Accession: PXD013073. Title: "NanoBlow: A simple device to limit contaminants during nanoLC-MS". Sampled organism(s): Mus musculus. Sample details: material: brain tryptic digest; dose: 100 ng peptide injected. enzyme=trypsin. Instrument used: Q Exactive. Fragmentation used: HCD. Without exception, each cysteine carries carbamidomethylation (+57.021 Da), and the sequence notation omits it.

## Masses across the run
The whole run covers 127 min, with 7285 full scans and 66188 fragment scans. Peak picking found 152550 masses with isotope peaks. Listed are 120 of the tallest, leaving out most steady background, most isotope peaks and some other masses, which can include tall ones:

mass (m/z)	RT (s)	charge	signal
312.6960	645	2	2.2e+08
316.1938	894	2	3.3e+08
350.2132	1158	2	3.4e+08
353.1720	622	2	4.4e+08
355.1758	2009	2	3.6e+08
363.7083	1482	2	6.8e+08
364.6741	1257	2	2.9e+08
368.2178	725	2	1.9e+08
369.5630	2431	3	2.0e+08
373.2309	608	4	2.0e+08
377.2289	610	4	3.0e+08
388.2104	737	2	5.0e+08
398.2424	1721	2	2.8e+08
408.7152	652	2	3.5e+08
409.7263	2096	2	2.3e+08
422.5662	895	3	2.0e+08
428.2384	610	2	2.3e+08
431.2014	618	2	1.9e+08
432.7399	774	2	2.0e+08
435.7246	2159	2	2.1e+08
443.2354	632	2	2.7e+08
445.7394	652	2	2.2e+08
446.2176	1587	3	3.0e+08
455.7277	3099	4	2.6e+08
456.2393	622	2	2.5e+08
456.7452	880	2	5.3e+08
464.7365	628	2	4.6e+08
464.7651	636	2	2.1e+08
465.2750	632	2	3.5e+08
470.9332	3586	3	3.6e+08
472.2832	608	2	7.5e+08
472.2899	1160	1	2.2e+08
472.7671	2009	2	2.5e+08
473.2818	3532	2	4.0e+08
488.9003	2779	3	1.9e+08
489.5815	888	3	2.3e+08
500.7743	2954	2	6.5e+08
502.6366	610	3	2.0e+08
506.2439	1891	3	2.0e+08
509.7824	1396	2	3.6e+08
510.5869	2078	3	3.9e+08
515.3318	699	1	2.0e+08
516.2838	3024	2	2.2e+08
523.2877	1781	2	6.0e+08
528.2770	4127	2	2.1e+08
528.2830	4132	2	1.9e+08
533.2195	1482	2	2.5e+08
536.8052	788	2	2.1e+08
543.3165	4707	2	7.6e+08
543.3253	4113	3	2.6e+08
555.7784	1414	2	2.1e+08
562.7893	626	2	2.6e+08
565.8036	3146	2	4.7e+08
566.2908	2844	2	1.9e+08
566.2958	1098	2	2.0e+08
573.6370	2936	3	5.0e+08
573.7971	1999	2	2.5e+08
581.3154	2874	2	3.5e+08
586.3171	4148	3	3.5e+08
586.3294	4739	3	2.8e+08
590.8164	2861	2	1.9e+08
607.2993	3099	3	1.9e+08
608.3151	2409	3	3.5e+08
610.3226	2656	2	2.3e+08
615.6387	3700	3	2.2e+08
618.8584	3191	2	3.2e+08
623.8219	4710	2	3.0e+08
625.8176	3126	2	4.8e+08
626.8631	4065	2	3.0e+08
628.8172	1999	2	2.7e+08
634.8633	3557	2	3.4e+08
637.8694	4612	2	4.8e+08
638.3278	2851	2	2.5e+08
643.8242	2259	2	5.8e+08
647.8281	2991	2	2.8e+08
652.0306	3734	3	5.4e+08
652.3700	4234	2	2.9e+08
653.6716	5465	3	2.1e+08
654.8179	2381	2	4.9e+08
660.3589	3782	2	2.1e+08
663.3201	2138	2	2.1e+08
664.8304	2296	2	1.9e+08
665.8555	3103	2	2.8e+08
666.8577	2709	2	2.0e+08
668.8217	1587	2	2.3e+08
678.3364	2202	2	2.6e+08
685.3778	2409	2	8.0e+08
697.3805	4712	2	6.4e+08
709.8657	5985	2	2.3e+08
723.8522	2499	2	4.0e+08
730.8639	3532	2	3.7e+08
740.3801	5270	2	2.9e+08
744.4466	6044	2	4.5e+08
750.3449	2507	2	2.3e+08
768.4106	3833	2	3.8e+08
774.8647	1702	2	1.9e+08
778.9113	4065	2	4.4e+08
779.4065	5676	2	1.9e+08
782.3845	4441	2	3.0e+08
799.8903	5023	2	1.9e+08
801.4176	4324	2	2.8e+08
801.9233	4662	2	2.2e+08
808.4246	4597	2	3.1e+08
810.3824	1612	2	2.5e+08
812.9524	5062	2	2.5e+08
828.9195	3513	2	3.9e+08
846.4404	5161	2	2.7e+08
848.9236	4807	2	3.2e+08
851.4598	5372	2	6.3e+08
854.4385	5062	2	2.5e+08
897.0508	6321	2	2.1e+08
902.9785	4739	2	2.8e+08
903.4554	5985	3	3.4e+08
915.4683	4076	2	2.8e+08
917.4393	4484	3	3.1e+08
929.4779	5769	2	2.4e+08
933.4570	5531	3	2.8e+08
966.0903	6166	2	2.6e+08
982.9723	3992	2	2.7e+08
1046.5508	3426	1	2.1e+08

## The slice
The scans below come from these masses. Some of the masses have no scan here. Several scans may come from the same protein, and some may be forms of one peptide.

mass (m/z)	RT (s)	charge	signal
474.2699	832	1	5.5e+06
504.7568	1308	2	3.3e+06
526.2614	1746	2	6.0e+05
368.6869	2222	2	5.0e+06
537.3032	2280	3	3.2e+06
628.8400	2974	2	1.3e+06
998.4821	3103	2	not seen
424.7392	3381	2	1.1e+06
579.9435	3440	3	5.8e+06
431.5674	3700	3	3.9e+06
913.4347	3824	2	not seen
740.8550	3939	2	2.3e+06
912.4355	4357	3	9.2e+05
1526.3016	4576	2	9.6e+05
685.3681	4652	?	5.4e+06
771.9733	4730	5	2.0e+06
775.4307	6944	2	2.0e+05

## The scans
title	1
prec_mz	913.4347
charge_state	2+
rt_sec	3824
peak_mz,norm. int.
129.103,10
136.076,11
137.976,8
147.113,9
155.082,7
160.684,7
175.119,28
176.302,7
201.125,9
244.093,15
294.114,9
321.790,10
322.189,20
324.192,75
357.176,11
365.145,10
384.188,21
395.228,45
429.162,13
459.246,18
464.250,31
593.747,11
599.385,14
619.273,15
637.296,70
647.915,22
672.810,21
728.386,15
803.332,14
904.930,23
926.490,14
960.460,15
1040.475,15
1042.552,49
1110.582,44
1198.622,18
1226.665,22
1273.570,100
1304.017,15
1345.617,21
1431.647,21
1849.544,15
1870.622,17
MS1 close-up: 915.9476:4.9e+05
Hits:
1. [Gln->pyro-Glu]-QVLASAPTDNNLCHFR | high
Protein: Pyrroline-5-carboxylate reductase 3 (Pycr3, Q9DCC4)
Peaks accounted for:
175.12	y1
322.19	y2
324.19	b3
357.18	SAPT internal
395.23	b4
459.25	y3
464.25	b5-H2O
619.27	y4
637.30	y10 2+
672.81	y11 2+
904.93	precursor-NH3 2+
960.46	y7
1273.57	y10
1431.65	y12

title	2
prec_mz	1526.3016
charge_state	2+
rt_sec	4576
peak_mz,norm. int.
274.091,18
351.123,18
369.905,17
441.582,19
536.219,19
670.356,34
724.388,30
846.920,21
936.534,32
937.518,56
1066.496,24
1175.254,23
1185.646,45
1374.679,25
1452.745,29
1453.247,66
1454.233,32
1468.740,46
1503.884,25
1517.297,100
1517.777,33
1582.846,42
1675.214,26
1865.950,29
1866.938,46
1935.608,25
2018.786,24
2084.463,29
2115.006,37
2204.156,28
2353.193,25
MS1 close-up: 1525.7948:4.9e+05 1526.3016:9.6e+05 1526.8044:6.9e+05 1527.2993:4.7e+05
Hits:
1. LLSHCLLVTLASHHPADFTPAVHASLDK at M+1 | fairly high
Protein: Alpha globin 1 (Hba-a1, Q91VB8)
Peaks accounted for:
670.36	y6
724.39	b6
936.53	b8
937.52	y9
1185.65	y11
1452.75	b27 2+
1453.25	b27 2+ M+1
1468.74	y14
1517.30	precursor-NH3 2+
1582.85	b14
1865.95	b17
1866.94	b17 M+1

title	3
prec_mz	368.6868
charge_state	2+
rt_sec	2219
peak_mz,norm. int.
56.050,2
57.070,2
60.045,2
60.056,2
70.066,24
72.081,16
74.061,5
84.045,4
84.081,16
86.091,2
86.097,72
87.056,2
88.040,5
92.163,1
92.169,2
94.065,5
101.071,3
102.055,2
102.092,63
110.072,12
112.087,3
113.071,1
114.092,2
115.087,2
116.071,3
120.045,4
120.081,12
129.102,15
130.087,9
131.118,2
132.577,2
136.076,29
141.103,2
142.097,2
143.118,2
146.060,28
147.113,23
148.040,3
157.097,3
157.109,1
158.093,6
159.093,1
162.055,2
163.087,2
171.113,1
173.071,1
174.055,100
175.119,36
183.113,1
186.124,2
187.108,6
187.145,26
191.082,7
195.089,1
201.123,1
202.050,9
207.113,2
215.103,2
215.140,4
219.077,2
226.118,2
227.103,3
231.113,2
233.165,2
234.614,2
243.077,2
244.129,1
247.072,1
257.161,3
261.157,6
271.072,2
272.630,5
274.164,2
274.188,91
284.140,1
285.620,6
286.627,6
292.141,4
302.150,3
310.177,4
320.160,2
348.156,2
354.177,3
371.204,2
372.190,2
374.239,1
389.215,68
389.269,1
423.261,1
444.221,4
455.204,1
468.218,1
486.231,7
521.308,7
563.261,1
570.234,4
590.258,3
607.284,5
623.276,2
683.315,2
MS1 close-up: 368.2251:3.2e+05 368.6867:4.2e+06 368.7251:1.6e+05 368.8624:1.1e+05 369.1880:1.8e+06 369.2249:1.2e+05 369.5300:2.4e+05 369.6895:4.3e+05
Hits:
1. LM[Oxidation]SGANK | low
2. LSM[Oxidation]GANK | very low
The order of two neighbouring residues is in doubt.
Protein: Glutamate rich 2 (Erich2, E9Q1A6), if the peptide is right
Peaks accounted for (best match):
60.05	imm(S)
84.08	imm(K-NH3)
86.10	imm(L/I)
87.06	imm(N)
129.10	y1-H2O
130.09	y1-NH3
147.11	y1
244.13	y2-NH3
261.16	y2
320.16	a3
348.16	b3
371.20	y4-H2O
372.19	y4-NH3
389.22	y4
590.26	b6
623.28	y6

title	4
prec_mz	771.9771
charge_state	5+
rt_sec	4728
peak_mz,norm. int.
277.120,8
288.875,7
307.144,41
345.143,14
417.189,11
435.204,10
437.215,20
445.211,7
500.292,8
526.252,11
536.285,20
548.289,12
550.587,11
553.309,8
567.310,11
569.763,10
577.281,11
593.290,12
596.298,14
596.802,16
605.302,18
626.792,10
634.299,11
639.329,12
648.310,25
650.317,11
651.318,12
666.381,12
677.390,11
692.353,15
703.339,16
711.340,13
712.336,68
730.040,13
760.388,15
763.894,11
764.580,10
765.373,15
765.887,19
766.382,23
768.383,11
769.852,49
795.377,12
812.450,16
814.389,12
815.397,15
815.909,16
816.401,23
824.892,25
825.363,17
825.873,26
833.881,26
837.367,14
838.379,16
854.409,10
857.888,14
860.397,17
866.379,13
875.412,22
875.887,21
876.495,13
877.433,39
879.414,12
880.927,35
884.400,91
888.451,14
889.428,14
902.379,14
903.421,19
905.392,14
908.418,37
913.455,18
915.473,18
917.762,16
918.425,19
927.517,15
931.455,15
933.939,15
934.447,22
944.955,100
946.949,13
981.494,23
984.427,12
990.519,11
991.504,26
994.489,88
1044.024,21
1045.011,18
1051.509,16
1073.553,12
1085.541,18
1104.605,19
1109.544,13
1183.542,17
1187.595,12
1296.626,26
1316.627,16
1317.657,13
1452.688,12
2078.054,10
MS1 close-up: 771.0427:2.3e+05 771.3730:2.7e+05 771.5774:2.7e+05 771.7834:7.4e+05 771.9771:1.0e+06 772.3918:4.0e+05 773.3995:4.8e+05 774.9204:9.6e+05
Hits:
1. AVEHVDEGAFQLPHVMQVVTQDGAGTSHTTYLQCK at M+2 | high
Protein: RasGAP-activating-like protein 1 (Rasal1, Q9Z268)
Peaks accounted for:
307.14	y2
345.14	TQD internal
417.19	y3-H2O
435.20	y3
437.22	b4
536.29	b5
548.29	y4
593.29	PHVMQ internal
648.31	y11 2+
651.32	b6
692.35	PHVMQV internal
703.34	y13-H2O 2+
712.34	y13 2+
730.04	b20 3+
769.85	y14 2+
795.38	y6-NH3
815.40	b15 2+
825.36	y15-NH3 2+
833.88	y15 2+
837.37	b8
875.89	y16-NH3 2+
880.93	b16 2+
884.40	y16 2+
908.42	b9
913.46	y7
933.94	y17 2+
934.45	y17 2+ M+1
944.96	b17 2+
994.49	b18 2+
1044.02	b19 2+
1085.54	b20-H2O 2+
1183.54	b11
1296.63	b12

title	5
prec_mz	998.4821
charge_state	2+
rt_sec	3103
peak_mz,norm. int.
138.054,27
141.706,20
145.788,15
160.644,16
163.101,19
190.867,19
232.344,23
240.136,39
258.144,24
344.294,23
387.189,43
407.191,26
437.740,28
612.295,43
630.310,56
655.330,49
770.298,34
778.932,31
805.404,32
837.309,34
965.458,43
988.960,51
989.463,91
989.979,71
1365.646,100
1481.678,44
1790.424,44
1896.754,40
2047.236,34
Hits:
1. EKEKDPFYYDYQTLR at M+1 | low
Protein: FXYD domain-containing ion transport regulator 6 (Fxyd6, Q9D164), if the peptide is right
Peaks accounted for:
240.14	b2-H2O
258.14	b2
387.19	b3
612.30	b5-H2O
630.31	b5
988.96	precursor-H2O 2+
989.46	precursor-NH3 2+
1365.65	y10

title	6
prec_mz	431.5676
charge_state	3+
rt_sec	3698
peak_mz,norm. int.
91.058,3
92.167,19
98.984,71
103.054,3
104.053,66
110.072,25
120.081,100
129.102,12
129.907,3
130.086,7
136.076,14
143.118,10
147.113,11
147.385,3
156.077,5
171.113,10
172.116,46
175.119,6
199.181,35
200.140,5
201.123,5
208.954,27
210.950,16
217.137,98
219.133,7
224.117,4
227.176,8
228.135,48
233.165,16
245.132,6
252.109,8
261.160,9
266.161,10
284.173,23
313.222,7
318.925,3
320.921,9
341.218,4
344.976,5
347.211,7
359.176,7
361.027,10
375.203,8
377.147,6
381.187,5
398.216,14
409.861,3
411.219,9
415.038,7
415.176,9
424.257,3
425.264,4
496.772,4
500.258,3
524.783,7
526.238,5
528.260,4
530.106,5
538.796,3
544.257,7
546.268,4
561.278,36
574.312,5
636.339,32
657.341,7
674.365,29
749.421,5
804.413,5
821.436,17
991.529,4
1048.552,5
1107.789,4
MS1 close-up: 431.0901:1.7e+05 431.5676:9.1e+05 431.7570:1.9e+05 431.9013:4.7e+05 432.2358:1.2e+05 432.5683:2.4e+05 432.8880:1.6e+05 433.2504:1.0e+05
Hits:
1. MIGGLFIYNHK | high
Protein: AP-2 complex subunit mu (Ap2m1, P84091)
Peaks accounted for:
104.05	imm(M)
110.07	imm(H)
120.08	imm(F)
129.10	y1-H2O
130.09	y1-NH3
136.08	imm(Y)
143.12	IG-CO internal
147.11	y1
171.11	IG internal
217.14	a2
224.12	NH-CO internal
228.14	IGG internal
233.17	LF-CO internal
245.13	b2
252.11	NH internal
261.16	LF internal
266.16	y2-H2O
284.17	y2
341.22	IGGL internal
359.18	b4
375.20	GGLF internal
381.19	y3-NH3
398.22	y3
411.22	y6 2+
415.18	YNH internal
524.78	y9 2+
528.26	IYNH internal
544.26	y4-NH3
561.28	y4
657.34	y5-NH3
674.37	y5
804.41	y6-NH3
821.44	y6
991.53	y8
1048.55	y9

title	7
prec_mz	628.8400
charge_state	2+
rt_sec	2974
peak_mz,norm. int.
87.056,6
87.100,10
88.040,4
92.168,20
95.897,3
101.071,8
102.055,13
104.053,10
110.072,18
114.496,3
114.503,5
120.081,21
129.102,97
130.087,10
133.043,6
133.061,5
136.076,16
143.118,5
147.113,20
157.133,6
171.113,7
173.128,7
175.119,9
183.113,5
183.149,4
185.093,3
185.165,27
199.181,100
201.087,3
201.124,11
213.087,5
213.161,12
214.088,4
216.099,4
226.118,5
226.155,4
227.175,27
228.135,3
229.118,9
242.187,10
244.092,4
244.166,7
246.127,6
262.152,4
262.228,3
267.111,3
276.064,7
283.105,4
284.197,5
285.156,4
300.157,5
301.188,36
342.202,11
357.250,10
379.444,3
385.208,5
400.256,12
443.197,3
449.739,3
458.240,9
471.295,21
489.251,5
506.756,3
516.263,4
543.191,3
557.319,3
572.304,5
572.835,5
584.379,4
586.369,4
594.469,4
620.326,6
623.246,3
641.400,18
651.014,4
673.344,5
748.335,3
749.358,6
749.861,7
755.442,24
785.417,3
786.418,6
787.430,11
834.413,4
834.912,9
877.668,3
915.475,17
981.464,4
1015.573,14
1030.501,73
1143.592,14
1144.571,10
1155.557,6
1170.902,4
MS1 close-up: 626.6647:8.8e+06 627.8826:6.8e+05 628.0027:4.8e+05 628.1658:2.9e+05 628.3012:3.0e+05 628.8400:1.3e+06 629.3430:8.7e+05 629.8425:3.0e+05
Hits:
1. ILDCNGIAVGPK | high
Protein: Isoform IIb of Synapsin-2 (Syn2, Q64332-2)
Peaks accounted for:
87.06	imm(N)
88.04	imm(D)
129.10	y1-H2O
130.09	y1-NH3
133.04	imm(C(cam))
143.12	GI-CO internal
147.11	y1
171.11	GI internal
199.18	a2
201.12	LD-CO internal
226.16	y2-H2O
227.18	b2
228.14	AVG internal
229.12	LD internal
244.17	y2
276.06	DC internal
284.20	IAV internal
285.16	NGI internal
301.19	y3
342.20	b3
400.26	y4
458.24	y9 2+
471.30	y5
584.38	y6
620.33	precursor-NH3 2+
641.40	y7
755.44	y8
915.48	y9
1030.50	y10
1143.59	y11

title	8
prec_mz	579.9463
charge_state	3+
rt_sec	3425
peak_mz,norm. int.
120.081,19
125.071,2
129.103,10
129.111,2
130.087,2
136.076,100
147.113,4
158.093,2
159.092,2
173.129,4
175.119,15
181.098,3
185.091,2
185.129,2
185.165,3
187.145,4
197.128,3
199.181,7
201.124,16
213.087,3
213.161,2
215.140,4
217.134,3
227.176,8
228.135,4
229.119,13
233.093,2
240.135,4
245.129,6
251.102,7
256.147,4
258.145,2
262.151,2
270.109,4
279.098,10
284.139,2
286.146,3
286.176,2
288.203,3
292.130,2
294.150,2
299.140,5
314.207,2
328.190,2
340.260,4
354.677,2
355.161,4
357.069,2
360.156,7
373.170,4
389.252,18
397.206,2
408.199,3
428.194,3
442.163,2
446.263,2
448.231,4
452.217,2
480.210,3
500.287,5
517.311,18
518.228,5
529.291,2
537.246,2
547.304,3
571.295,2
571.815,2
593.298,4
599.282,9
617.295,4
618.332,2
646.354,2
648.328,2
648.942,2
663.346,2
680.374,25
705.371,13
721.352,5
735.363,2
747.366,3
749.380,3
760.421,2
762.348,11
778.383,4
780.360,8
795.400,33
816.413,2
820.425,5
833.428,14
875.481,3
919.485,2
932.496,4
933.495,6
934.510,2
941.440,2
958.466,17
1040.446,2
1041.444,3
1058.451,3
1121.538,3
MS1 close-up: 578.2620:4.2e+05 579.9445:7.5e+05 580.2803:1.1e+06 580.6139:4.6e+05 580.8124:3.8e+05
Hits:
1. EKDPFYYDYQTLR | high
Protein: FXYD domain-containing ion transport regulator 6 (Fxyd6, Q9D164)
Peaks accounted for:
120.08	imm(F)
136.08	imm(Y)
158.09	y1-NH3
175.12	y1
185.09	DP-CO internal
187.15	TL-CO internal
197.13	TL-H2O internal
213.09	DP internal
215.14	TL internal
217.13	PF-CO internal
240.14	b2-H2O
245.13	PF internal
251.10	YD-CO internal
258.15	b2
279.10	YD internal
288.20	y2
292.13	YQ internal
355.16	b3-H2O
360.16	DPF internal
373.17	b3
389.25	y3
442.16	YYD internal
452.22	b4-H2O
500.29	y4-NH3
517.31	y4
599.28	b5-H2O
617.30	b5
663.35	y5-NH3
680.37	y5
762.35	b6-H2O
778.38	y6-NH3
780.36	b6
795.40	y6
941.44	y7-NH3
958.47	y7
1040.45	b8-H2O
1058.45	b8
1121.54	y8

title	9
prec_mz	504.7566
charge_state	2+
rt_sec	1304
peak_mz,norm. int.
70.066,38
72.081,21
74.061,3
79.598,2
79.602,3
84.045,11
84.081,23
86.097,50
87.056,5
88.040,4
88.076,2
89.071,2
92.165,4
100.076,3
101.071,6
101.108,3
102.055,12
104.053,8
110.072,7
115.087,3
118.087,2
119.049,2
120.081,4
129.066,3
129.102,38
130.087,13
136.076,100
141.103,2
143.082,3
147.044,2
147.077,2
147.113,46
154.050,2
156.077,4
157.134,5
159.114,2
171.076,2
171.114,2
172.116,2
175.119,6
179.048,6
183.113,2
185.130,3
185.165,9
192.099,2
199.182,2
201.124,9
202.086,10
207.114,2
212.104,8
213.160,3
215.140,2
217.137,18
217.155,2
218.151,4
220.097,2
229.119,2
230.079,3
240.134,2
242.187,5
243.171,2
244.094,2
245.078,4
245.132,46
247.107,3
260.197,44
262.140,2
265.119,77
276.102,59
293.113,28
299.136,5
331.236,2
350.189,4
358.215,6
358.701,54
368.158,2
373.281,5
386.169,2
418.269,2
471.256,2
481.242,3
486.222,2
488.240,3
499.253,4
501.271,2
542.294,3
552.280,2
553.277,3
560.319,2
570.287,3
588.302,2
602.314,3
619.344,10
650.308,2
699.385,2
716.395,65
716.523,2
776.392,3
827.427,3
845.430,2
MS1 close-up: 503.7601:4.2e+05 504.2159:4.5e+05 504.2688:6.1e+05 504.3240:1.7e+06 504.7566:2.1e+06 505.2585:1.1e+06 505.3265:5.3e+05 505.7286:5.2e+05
Hits:
1. YEPNSSLAK | high
Protein: 1-phosphatidylinositol 4,5-bisphosphate phosphodiesterase beta-1 (Plcb1, Q9Z1B3)
Peaks accounted for:
70.07	imm(P)
84.05	imm(E-H2O)
84.08	imm(K-NH3)
86.10	imm(L/I)
87.06	imm(N)
101.11	imm(K)
102.06	imm(E)
129.10	y1-H2O
130.09	y1-NH3
136.08	imm(Y)
147.11	y1
157.13	LA-CO internal
185.13	LA internal
201.12	y2-NH3
212.10	PN internal
218.15	y2
265.12	a2
293.11	b2
299.14	PNS internal
331.24	y3
350.19	y7-NH3 2+
358.70	y7 2+
386.17	PNSS internal
418.27	y4
499.25	PNSSL internal
570.29	PNSSLA internal
602.31	y6-NH3
619.34	y6
716.40	y7
827.43	y8-H2O
845.43	y8

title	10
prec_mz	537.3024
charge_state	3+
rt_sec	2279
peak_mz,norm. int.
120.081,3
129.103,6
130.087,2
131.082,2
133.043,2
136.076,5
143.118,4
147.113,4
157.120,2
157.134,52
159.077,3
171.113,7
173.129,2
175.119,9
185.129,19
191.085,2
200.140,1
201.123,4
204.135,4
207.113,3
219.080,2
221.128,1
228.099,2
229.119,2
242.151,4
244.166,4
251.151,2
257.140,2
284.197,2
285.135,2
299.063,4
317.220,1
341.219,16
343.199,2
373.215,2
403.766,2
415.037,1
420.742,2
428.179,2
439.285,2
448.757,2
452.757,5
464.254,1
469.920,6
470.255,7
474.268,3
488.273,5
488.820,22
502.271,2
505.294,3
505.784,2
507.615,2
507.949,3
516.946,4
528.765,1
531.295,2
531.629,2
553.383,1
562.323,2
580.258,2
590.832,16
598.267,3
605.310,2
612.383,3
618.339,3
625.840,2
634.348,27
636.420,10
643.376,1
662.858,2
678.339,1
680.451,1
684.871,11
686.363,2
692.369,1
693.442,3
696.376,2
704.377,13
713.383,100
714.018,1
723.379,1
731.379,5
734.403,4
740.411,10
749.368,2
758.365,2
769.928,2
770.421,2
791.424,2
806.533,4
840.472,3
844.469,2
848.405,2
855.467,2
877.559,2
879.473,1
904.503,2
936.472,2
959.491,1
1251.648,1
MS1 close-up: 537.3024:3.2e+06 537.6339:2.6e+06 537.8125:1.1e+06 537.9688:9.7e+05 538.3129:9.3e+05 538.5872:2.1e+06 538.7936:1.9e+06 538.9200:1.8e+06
Hits:
1. ALGTSGNLRPGPSGGLR | high
Protein: SH3 and multiple ankyrin repeat domains protein 1 (Shank1, D3YZU1)
Peaks accounted for:
131.08	GT-CO internal
143.12	LG-CO internal
157.13	a2
159.08	GT internal
171.11	LG internal
175.12	y1
185.13	b2
242.15	b3
343.20	b4
448.76	y9 2+
505.29	y10 2+
531.30	precursor-H2O 3+
531.63	precursor-NH3 3+
562.32	y11 2+
590.83	y12 2+
625.84	y13-NH3 2+
634.35	y13 2+
684.87	y14 2+
696.38	b8-H2O
704.38	y15-H2O 2+
713.38	y15 2+
723.38	y8-NH3
740.41	y8
769.93	y16 2+
879.47	y9-NH3

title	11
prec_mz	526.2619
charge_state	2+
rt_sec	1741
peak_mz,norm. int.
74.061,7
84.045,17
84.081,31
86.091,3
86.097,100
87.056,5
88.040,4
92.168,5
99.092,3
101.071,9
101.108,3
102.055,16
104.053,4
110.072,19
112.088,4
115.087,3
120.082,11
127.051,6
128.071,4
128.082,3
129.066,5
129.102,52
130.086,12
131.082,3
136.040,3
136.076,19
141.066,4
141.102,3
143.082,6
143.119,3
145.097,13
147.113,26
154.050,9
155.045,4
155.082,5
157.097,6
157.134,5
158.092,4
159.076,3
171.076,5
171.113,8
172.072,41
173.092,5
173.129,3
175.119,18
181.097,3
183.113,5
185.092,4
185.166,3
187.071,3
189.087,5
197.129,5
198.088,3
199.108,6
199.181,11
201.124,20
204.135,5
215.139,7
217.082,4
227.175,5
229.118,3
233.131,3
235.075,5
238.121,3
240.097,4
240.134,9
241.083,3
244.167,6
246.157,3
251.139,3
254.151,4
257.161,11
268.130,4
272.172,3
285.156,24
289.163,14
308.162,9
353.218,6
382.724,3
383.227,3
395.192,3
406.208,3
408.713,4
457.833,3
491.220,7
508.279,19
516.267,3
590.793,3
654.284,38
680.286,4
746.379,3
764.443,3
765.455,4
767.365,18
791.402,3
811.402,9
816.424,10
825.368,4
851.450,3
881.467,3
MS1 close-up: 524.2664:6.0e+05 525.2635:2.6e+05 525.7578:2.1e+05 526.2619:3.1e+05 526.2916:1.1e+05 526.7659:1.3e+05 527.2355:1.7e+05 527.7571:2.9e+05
Hits:
1. GNLIYSDNR | high
Protein: Glutamate receptor ionotropic, NMDA 2A (Grin2a, P35436)
Peaks accounted for:
86.10	imm(L/I)
87.06	imm(N)
88.04	imm(D)
112.09	imm(R-NH3)
136.08	imm(Y)
155.05	b2-NH3
158.09	y1-NH3
172.07	b2
175.12	y1
257.16	a3
268.13	b3-NH3
285.16	b3
289.16	y2
491.22	y4
654.28	y5
767.37	y6

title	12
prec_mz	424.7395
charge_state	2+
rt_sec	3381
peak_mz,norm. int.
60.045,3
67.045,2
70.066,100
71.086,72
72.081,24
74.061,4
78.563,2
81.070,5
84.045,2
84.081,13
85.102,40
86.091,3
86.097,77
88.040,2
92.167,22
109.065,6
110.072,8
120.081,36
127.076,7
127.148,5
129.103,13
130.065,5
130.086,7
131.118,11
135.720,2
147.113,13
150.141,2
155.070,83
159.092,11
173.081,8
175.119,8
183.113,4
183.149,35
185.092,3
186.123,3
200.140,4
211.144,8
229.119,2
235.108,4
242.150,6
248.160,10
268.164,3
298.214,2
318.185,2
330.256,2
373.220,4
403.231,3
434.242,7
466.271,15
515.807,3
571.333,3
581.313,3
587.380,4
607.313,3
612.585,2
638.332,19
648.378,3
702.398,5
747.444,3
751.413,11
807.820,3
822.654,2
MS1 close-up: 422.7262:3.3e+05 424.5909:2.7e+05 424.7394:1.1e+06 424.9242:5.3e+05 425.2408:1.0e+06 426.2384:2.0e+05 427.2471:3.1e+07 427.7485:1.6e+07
Hits:
1. PLGFWTK | fairly high
Protein: SH3 and multiple ankyrin repeat domains protein 1 (Shank1, D3YZU1)
Peaks accounted for:
70.07	imm(P)
74.06	imm(T)
84.08	imm(K-NH3)
86.10	imm(L/I)
120.08	imm(F)
129.10	y1-H2O
130.09	y1-NH3
147.11	y1
159.09	imm(W)
183.15	a2
211.14	b2
248.16	y2
268.16	b3
434.24	y3
581.31	y4
638.33	y5
751.41	y6

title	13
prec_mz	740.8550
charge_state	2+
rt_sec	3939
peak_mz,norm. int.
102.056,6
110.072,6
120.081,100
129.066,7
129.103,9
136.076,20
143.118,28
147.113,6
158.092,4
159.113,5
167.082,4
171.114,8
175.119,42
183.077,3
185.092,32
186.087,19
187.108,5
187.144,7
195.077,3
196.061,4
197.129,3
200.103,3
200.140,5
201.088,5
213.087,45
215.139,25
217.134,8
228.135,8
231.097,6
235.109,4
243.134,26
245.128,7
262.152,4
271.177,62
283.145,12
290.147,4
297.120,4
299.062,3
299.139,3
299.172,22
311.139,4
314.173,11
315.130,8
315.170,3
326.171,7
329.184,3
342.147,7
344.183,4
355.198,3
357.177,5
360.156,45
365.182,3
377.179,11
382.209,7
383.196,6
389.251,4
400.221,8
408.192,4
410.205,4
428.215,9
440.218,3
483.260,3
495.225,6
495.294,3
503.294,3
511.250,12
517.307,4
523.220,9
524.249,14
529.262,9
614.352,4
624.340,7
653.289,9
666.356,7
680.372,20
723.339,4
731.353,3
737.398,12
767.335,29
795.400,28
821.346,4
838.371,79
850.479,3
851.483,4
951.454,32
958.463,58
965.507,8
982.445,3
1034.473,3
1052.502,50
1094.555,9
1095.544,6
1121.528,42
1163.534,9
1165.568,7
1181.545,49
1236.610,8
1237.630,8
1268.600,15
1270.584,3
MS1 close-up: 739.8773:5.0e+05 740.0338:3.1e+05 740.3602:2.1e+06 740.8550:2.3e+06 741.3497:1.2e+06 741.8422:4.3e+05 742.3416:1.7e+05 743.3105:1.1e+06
Compared with scan 8, this peptide measures about 257.12 Da lighter. Shared peaks include scan 8's y1, y3, y4, y5, y6, y7 and y8.
Hits:
1. DPFYYDYQTLR | fairly high
Protein: FXYD domain-containing ion transport regulator 6 (Fxyd6, Q9D164)
Peaks accounted for:
120.08	imm(F)
136.08	imm(Y)
158.09	y1-NH3
175.12	y1
185.09	a2
187.14	TL-CO internal
195.08	b2-H2O
197.13	TL-H2O internal
213.09	b2
215.14	TL internal
217.13	PF-CO internal
245.13	PF internal
271.18	y2-NH3
283.15	FY-CO internal
311.14	FY internal
342.15	b3-H2O
360.16	b3
389.25	y3
408.19	PFY internal
495.23	a4
517.31	y4
523.22	b4
680.37	y5
795.40	y6
958.46	y7
1121.53	y8
1268.60	y9

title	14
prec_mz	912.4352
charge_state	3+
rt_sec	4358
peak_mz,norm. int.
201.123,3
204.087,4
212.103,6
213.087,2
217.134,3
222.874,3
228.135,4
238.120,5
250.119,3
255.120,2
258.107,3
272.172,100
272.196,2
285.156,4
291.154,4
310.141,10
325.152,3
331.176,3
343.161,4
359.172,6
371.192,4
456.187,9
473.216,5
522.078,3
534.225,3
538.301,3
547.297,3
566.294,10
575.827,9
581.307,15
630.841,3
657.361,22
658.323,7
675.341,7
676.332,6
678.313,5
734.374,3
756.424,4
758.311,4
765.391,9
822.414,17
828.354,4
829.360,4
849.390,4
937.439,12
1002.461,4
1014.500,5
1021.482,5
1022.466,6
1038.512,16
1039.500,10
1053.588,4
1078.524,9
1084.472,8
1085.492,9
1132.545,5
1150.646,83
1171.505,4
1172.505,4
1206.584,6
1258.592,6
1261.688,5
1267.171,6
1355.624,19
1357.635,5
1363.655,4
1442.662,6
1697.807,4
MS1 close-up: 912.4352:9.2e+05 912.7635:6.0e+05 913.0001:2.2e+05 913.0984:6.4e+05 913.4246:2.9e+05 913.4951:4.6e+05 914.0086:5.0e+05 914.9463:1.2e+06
Hits:
1. GGPFNPGSGGPLPASSPSSFDGPSPPDPR | high
Protein: SH3 and multiple ankyrin repeat domains protein 1 (Shank1, D3YZU1)
Peaks accounted for:
212.10	b3
213.09	PD internal
272.17	y2
291.15	y5 2+
310.14	PPD internal
331.18	a4
343.16	PASS internal
359.17	b4
456.19	b5-NH3
473.22	b5
581.31	y5
678.31	y13 2+
765.39	y7
822.41	y8
828.35	b10
829.36	b10 M+1
849.39	y17 2+
937.44	y9
1002.46	y21-H2O 2+
1021.48	b12-NH3
1038.51	b12
1206.58	b14
1258.59	y12
1355.62	y13
1442.66	y14
1697.81	y17

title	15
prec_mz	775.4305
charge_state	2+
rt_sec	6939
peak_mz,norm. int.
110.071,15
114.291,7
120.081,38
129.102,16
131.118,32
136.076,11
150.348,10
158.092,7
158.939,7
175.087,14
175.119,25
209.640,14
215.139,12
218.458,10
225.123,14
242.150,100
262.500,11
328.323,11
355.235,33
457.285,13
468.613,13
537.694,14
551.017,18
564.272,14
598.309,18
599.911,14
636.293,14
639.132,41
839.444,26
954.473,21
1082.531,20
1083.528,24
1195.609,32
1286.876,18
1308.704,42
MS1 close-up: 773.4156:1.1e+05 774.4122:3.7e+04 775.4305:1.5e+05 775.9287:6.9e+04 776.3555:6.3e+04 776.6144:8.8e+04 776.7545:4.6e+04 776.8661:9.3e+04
Hits:
1. LQLLQDLQEFFR | high
Protein: SLIT-ROBO Rho GTPase-activating protein 3 (Srgap3, Q812A2)
Peaks accounted for:
120.08	imm(F)
158.09	y1-NH3
175.12	y1
225.12	b2-NH3
242.15	b2
355.24	b3
598.31	y4
839.44	y6
954.47	y7
1082.53	y8
1083.53	y8 M+1
1195.61	y9
1308.70	y10

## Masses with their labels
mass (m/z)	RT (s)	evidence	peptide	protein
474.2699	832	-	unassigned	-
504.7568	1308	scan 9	YEPNSSLAK	Plcb1
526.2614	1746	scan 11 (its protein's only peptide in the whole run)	GNLIYSDNR	Grin2a (rests on one peptide)
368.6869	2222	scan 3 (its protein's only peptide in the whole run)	LM[Oxidation]SGANK (uncertain)	Erich2, if the peptide is right (rests on one peptide)
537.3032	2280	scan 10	ALGTSGNLRPGPSGGLR	Shank1
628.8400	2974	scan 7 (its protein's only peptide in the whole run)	ILDCNGIAVGPK	Syn2 (rests on one peptide)
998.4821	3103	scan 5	EKEKDPFYYDYQTLR at M+1 (uncertain)	Fxyd6, if the peptide is right
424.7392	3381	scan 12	PLGFWTK	Shank1
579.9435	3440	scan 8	EKDPFYYDYQTLR	Fxyd6
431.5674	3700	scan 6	MIGGLFIYNHK	Ap2m1
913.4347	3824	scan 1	[Gln->pyro-Glu]-QVLASAPTDNNLCHFR	Pycr3
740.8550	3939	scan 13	DPFYYDYQTLR	Fxyd6
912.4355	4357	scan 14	GGPFNPGSGGPLPASSPSSFDGPSPPDPR	Shank1
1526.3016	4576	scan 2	LLSHCLLVTLASHHPADFTPAVHASLDK at M+1	Hba-a1
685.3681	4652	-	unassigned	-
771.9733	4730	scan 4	AVEHVDEGAFQLPHVMQVVTQDGAGTSHTTYLQCK at M+2	Rasal1
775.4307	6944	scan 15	LQLLQDLQEFFR	Srgap3

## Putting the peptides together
- Scans 8 and 13: 2 peptides of FXYD domain-containing ion transport regulator 6 (Fxyd6, Q9D164). These scans cover residues 25-37 of its 94 residues. Scan 5 may belong here too.
- Scans 10, 12 and 14: 3 peptides of SH3 and multiple ankyrin repeat domains protein 1 (Shank1, D3YZU1). These scans cover residues 959-987, 1767-1783 and 2100-2106 of its 2167 residues.